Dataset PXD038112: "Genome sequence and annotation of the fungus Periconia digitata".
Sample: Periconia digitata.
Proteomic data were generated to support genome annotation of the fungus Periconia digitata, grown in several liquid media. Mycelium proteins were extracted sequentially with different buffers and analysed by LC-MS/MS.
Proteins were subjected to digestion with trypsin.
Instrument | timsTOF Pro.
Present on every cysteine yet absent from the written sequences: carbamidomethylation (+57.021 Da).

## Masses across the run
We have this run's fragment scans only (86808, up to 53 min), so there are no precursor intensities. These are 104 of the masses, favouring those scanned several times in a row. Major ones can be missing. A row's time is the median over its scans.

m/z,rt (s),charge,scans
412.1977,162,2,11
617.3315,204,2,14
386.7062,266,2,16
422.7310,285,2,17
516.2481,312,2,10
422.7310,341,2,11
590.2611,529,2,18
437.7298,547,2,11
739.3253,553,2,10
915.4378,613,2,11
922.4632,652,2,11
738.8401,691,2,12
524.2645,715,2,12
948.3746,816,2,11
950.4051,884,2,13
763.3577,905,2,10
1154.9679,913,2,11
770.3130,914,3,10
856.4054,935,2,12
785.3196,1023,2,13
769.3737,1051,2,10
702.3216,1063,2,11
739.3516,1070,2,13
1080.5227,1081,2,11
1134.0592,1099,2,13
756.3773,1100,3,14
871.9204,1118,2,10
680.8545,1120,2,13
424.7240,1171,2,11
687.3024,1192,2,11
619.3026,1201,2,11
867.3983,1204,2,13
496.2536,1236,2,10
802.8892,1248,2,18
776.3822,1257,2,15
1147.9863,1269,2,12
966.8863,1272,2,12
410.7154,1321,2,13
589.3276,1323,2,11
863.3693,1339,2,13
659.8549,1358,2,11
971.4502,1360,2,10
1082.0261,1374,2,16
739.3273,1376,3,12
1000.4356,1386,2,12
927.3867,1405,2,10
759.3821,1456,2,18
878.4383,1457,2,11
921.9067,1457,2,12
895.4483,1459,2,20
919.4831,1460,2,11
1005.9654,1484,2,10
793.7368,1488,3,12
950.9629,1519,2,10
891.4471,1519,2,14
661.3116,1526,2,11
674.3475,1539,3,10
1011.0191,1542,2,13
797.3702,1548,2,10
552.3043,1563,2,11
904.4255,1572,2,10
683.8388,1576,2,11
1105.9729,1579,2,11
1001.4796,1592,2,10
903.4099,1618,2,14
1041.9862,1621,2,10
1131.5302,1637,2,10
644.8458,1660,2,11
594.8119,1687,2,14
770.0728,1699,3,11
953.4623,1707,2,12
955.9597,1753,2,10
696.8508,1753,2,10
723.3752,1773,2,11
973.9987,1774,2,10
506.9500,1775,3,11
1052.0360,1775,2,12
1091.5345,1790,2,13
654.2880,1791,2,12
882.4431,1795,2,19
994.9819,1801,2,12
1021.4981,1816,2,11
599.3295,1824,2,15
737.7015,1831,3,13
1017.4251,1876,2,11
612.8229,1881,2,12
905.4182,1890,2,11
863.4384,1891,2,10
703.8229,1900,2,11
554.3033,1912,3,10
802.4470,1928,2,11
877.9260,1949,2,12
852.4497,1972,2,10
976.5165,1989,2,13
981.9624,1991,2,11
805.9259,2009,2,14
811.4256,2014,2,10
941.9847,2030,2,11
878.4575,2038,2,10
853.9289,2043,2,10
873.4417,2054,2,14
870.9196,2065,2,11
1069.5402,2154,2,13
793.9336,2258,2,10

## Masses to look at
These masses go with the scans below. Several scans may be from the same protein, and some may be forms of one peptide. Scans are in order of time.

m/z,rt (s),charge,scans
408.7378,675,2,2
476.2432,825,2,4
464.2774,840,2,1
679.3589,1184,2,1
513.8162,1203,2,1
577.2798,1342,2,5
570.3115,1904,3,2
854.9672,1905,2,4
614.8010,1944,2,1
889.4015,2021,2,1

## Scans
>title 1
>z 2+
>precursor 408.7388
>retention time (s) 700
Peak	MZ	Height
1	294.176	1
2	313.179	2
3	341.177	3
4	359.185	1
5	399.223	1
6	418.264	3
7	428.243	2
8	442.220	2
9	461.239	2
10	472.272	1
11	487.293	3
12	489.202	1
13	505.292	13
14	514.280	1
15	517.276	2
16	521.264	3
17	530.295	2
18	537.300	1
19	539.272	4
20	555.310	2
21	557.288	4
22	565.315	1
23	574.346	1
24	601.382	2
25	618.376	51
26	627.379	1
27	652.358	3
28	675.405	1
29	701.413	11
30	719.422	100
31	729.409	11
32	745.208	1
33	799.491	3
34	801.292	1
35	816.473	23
Call: PTISGTIK (near certain, 99%)
From: Mitochondrial carrier (PDIGIT_LOCUS8118, A0A9W4XKK4)
Peaks accounted for: y4 (418.264) | y5 (505.292) | y6 (618.376) | y7 (719.422) | b4 (399.223) | b6 (557.288) | y7-H2O (701.413) | b3-H2O (294.176) | b6-H2O (539.272) | b7-H2O (652.358) | prec (816.473)

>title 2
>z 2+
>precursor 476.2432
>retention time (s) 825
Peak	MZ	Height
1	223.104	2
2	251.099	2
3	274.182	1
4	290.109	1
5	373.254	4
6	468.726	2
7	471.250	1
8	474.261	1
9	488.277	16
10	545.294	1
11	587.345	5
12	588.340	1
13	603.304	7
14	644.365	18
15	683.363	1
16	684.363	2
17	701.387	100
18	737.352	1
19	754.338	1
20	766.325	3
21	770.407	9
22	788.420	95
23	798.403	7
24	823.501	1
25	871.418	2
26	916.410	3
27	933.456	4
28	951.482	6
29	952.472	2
Call: YSGGVDVVR (near certain, 99%)
From: Mitochondrial carrier (PDIGIT_LOCUS8118, A0A9W4XKK4)
Peaks accounted for: y2 (274.182) | y3 (373.254) | y4 (488.277) | y5 (587.345) | y6 (644.365) | y7 (701.387) | y8 (788.420) | b2 (251.099) | y4-NH3 (471.250) | y7-NH3 (684.363) | y8-H2O (770.407) | b3-H2O (290.109) | a2 (223.104) | prec (951.482)

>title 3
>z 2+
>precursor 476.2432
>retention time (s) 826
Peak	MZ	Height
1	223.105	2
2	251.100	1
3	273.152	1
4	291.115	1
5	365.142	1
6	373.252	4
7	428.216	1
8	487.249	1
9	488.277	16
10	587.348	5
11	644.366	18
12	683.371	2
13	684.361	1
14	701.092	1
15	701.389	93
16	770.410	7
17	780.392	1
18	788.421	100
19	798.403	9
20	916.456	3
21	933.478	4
The same precursor as scan 2 and at about the same time. Shared peaks include scan 2's b2, y3, y4, y5, y6, y7 and y8.
Call: YSGGVDVVR (near certain, 99%)
From: Mitochondrial carrier (PDIGIT_LOCUS8118, A0A9W4XKK4)
Peaks accounted for: y3 (373.252) | y4 (488.277) | y5 (587.348) | y6 (644.366) | y7 (701.389) | y8 (788.421) | b2 (251.100) | b4 (365.142) | y7-H2O (683.371) | y7-NH3 (684.361) | y8-H2O (770.410) | a2 (223.105)

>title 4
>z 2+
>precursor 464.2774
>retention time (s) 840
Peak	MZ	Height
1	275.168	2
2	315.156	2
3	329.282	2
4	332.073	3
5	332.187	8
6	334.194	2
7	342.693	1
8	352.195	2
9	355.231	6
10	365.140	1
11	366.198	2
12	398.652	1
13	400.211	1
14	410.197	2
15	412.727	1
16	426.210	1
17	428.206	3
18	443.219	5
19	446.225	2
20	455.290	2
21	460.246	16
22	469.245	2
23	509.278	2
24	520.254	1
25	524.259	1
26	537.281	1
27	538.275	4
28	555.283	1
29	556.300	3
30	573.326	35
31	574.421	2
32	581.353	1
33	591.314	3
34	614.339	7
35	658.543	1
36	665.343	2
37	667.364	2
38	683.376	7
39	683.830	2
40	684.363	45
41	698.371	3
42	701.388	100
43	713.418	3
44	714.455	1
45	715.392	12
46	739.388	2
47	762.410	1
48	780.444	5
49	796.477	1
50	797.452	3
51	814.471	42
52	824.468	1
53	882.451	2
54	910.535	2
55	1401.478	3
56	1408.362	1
Call: LLQIQGQK (near certain, 99%)
From: Mitochondrial carrier (PDIGIT_LOCUS8118, A0A9W4XKK4)
Peaks accounted for: y2 (275.168) | y3 (332.187) | y4 (460.246) | y5 (573.326) | y6 (701.388) | y7 (814.471) | b3 (355.231) | y4-NH3 (443.219) | y5-NH3 (556.300) | y6-NH3 (684.363) | y7-NH3 (797.452)

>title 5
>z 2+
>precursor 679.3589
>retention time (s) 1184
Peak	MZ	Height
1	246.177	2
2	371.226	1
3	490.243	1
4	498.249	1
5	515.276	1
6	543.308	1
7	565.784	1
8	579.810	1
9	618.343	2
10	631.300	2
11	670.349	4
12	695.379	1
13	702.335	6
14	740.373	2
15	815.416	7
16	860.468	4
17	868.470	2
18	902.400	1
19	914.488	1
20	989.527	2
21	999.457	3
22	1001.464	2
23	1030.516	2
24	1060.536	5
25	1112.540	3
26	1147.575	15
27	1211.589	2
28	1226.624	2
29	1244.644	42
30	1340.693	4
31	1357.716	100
Call: LPSAEELKEDVK (near certain, 99%)
From: Mitochondrial carrier (PDIGIT_LOCUS8118, A0A9W4XKK4)
Peaks accounted for: y2 (246.177) | y4 (490.243) | y5 (618.343) | y7 (860.468) | y8 (989.527) | y9 (1060.536) | y10 (1147.575) | y11 (1244.644) | b5 (498.249) | b7 (740.373) | b8 (868.470) | b10 (1112.540) | b11 (1211.589) | y10-NH3^2+ (565.784) | y11-H2O (1226.624) | prec-H2O^2+ (670.349) | prec (1357.716) | ELK internal (371.226)
Probably mixed in: TVQDVIATEPER [z=2] - y5 (631.300) | y6 (702.335) | y7 (815.416) | y8 (914.488)

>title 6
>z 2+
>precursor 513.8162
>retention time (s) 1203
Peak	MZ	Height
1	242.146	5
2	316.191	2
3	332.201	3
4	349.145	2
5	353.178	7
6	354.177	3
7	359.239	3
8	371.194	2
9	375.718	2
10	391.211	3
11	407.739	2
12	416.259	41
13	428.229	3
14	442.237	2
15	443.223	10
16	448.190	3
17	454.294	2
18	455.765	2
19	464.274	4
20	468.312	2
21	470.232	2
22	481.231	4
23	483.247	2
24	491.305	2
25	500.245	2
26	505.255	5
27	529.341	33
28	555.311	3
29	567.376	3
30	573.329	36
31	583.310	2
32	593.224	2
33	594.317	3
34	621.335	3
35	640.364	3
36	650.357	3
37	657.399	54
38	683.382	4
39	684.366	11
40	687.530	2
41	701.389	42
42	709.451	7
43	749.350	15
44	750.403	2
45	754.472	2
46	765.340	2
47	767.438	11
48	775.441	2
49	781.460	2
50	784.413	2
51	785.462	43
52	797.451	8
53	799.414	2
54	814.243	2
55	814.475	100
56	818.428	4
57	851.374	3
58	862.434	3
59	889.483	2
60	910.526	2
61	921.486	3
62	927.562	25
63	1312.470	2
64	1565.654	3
Compared with scan 4, this peptide measures about 99.08 Da heavier. Shared peaks include scan 4's y5, y6 and y7.
Call: VLLQIQGQK (near certain, 99%)
From: Mitochondrial carrier (PDIGIT_LOCUS8118, A0A9W4XKK4)
Peaks accounted for: y5 (573.329) | y6 (701.389) | y7 (814.475) | y7^2+ (407.739) | y8 (927.562) | y8^2+ (464.274) | b4 (454.294) | b5 (567.376) | y4-H2O (442.237) | y4-NH3 (443.223) | y6-NH3 (684.366) | y7-NH3 (797.451) | y8-NH3 (910.526) | y8-NH3^2+ (455.765) | LQ internal (242.146) | LLQI internal (468.312)

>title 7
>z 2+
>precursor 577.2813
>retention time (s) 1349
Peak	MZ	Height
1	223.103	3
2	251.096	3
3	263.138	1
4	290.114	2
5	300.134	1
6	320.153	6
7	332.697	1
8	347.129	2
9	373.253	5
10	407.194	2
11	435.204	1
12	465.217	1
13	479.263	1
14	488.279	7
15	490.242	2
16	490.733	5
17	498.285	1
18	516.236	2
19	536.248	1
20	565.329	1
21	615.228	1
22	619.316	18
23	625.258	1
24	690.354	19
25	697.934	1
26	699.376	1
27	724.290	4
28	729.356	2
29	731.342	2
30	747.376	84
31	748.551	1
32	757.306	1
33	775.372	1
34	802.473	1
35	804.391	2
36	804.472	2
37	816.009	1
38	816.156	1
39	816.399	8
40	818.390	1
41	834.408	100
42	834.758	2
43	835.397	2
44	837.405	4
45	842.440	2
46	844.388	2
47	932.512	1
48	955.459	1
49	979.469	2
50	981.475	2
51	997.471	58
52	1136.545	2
Call: GVYSGAMDVVR (near certain, 99%)
From: Mitochondrial carrier (PDIGIT_LOCUS8118, A0A9W4XKK4)
Peaks accounted for: y3 (373.253) | y4 (488.279) | y5 (619.316) | y6 (690.354) | y7 (747.376) | y8 (834.408) | y9 (997.471) | b4 (407.194) | y8-H2O (816.399) | VY internal (263.138)

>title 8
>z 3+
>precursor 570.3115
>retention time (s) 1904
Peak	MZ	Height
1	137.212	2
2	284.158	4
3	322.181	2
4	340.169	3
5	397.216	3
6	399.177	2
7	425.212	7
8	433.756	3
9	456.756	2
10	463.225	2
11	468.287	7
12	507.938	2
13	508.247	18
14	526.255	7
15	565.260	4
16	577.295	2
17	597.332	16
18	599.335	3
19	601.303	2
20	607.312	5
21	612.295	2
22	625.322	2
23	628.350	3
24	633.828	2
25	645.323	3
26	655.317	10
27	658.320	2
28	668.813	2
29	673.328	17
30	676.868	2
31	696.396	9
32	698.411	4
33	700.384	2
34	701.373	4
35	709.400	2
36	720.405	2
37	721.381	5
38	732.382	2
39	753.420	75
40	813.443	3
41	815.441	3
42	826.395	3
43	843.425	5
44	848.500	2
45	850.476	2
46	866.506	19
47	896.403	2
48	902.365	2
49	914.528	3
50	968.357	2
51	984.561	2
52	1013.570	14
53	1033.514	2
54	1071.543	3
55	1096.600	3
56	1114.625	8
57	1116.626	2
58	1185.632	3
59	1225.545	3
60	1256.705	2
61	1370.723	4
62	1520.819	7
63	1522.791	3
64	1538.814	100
Call: AVPANAATFLGVELAHK (near certain, 99%)
From: Mitochondrial carrier (PDIGIT_LOCUS8118, A0A9W4XKK4)
Peaks accounted for: y4 (468.287) | y5 (597.332) | y6 (696.396) | y7 (753.420) | y8 (866.506) | y8^2+ (433.756) | y9 (1013.570) | y10 (1114.625) | y11 (1185.632) | y12 (1256.705) | y13 (1370.723) | y14^2+ (721.381) | y15 (1538.814) | b9 (843.425) | y8-H2O (848.500) | y10-H2O (1096.600) | y13-H2O^2+ (676.868) | y15-H2O (1520.819) | b7-H2O (577.295) | b9-NH3 (826.395) | PANAA internal (425.212) | PANAAT internal (526.255)

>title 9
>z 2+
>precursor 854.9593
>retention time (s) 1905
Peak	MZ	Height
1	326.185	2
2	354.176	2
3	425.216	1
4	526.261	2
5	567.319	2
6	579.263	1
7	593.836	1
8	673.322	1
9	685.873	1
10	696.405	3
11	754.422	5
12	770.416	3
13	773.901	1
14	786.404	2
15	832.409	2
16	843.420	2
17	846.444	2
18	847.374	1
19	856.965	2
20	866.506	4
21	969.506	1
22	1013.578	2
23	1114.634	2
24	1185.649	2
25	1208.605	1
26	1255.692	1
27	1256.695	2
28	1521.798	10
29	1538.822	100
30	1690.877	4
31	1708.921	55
Same neutral mass as scan 8, at another charge and at about the same time. The peaks in common include that scan's b9, y6, y8, y9, y10, y11, y12 and y15.
Call: AVPANAATFLGVELAHK (near certain, 99%)
From: Mitochondrial carrier (PDIGIT_LOCUS8118, A0A9W4XKK4)
Peaks accounted for: y6 (696.405) | y8 (866.506) | y9 (1013.578) | y10 (1114.634) | y11 (1185.649) | y12 (1256.695) | y13^2+ (685.873) | y15 (1538.822) | b9 (843.420) | y15-NH3 (1521.798) | prec-NH3^2+ (846.444) | prec (1708.921) | PANA internal (354.176) | PANAA internal (425.216) | PANAAT internal (526.261)

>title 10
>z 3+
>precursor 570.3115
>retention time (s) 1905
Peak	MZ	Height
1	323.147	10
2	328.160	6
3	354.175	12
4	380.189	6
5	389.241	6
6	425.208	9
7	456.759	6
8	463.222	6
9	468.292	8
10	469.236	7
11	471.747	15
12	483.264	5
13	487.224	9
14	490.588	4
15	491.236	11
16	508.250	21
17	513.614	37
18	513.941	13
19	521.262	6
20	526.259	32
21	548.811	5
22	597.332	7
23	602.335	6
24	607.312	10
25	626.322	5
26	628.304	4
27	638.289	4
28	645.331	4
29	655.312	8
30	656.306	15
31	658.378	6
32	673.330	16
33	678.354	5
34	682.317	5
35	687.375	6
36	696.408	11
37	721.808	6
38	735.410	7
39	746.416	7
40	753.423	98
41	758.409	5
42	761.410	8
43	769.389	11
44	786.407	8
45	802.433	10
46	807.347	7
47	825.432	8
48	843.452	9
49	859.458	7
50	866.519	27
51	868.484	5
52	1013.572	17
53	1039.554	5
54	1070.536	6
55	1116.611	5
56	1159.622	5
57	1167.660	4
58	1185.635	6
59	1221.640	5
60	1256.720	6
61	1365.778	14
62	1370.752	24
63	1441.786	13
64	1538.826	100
Same precursor as scan 8 and at about the same time. The peaks in common include scan 8's y5, y6, y7, y8, y9, y12, y13 and y15.
Call: AVPANAATFLGVELAHK (near certain, 99%)
From: Mitochondrial carrier (PDIGIT_LOCUS8118, A0A9W4XKK4)
Peaks accounted for: y4 (468.292) | y5 (597.332) | y6 (696.408) | y7 (753.423) | y8 (866.519) | y9 (1013.572) | y12 (1256.720) | y13 (1370.752) | y14 (1441.786) | y15 (1538.826) | y15^3+ (513.614) | b9 (843.452) | y7-H2O (735.410) | y10-H2O^2+ (548.811) | y11-H2O (1167.660) | y15-NH3^2+ (761.410) | b8-H2O (678.354) | b9-H2O (825.432) | ANAA internal (328.160)

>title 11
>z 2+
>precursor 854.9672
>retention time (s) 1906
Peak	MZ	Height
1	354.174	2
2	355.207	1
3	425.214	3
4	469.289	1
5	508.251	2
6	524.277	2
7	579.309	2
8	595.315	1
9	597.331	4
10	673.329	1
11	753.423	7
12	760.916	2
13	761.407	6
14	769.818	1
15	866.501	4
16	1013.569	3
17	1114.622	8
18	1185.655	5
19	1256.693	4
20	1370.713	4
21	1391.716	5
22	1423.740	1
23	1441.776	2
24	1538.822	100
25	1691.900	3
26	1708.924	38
Same neutral mass as scan 8, in a different charge state and at about the same time. Recurring here: scan 8's y5, y7, y8, y9, y10, y11, y12 and y15.
Call: AVPANAATFLGVELAHK (near certain, 99%)
From: Mitochondrial carrier (PDIGIT_LOCUS8118, A0A9W4XKK4)
Peaks accounted for: y3 (355.207) | y5 (597.331) | y7 (753.423) | y8 (866.501) | y9 (1013.569) | y10 (1114.622) | y11 (1185.655) | y12 (1256.693) | y14 (1441.776) | y15 (1538.822) | b6 (524.277) | b7 (595.315) | y15-H2O^2+ (760.916) | y15-NH3^2+ (761.407) | prec (1708.924) | PANA internal (354.174) | PANAA internal (425.214)

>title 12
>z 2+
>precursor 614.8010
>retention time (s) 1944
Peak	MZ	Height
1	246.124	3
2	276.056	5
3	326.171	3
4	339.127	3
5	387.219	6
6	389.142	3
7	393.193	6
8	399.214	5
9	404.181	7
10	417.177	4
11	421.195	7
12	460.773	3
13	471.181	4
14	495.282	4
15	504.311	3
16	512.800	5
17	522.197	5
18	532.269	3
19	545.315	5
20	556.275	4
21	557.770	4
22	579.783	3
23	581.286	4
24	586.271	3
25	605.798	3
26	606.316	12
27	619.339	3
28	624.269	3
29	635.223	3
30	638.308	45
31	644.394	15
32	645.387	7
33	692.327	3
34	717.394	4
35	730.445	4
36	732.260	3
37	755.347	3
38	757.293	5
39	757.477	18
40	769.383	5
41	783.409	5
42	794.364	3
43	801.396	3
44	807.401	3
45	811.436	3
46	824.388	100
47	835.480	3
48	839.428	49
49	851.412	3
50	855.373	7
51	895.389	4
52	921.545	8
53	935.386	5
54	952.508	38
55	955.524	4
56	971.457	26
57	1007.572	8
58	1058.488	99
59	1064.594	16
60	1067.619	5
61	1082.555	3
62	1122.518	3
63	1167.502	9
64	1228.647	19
Call: AVSFWGYDVGK (near certain, 99%)
From: Mitochondrial carrier (PDIGIT_LOCUS8118, A0A9W4XKK4)
Peaks accounted for: y5 (581.286) | y6 (638.308) | y7 (824.388) | y8 (971.457) | y9 (1058.488) | y7-NH3^2+ (404.181) | prec-H2O^2+ (605.798) | WGYD internal (522.197)

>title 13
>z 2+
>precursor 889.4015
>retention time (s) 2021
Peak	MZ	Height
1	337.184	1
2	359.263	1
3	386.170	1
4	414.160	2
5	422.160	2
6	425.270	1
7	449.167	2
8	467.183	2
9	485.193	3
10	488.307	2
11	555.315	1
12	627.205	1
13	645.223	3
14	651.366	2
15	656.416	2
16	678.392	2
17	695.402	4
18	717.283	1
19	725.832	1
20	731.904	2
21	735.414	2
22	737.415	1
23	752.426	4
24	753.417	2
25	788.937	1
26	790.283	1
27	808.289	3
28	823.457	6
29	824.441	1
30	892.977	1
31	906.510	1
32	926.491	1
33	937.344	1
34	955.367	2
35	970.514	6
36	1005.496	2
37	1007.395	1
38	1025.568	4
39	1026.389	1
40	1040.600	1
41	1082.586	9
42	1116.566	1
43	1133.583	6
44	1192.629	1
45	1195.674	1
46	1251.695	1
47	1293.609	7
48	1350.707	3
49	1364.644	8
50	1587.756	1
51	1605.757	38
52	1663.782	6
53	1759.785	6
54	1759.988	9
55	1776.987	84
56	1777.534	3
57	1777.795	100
Call: DGPGSACYFATYEIVK (near certain, 99%)
From: Mitochondrial carrier (PDIGIT_LOCUS8118, A0A9W4XKK4)
Peaks accounted for: y3 (359.263) | y4 (488.307) | y5 (651.366) | y6 (752.426) | y7 (823.457) | y8 (970.514) | y9 (1133.583) | y10 (1293.609) | y11 (1364.644) | y14 (1605.757) | b5 (414.160) | b6 (485.193) | b7 (645.223) | b8 (808.289) | b9 (955.367) | b10 (1026.389) | y9-NH3 (1116.566) | y14-H2O (1587.756) | b6-H2O (467.183) | b7-H2O (627.205) | b8-H2O (790.283) | b9-H2O (937.344) | prec (1777.795)
Probably mixed in: IGPNVTIGPNVVIGDGVR [z=2] - b7 (695.402) | y10 (1025.568) | y11 (1082.586) | y12 (1195.674)

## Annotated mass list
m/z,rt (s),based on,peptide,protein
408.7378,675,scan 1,PTISGTIK,Mitochondrial carrier (A0A9W4XKK4)
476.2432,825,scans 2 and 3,YSGGVDVVR,Mitochondrial carrier (A0A9W4XKK4)
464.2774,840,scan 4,LLQIQGQK,Mitochondrial carrier (A0A9W4XKK4)
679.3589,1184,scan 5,LPSAEELKEDVK,Mitochondrial carrier (A0A9W4XKK4)
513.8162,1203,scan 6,VLLQIQGQK,Mitochondrial carrier (A0A9W4XKK4)
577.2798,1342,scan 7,GVYSGAMDVVR,Mitochondrial carrier (A0A9W4XKK4)
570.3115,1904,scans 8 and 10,AVPANAATFLGVELAHK,Mitochondrial carrier (A0A9W4XKK4)
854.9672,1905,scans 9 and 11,AVPANAATFLGVELAHK,Mitochondrial carrier (A0A9W4XKK4)
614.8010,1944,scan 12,AVSFWGYDVGK,Mitochondrial carrier (A0A9W4XKK4)
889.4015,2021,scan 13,DGPGSACYFATYEIVK,Mitochondrial carrier (A0A9W4XKK4)

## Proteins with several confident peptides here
- Scans 1, 2, 3, 4, 5, 6, 7, 8, 9, 10, 11, 12 and 13: 9 peptides of Mitochondrial carrier (PDIGIT_LOCUS8118, A0A9W4XKK4). These scans cover residues 8-19, 62-72, 100-110, 152-160, 170-178, 200-215, 268-275 and 297-313 of its 324 residues.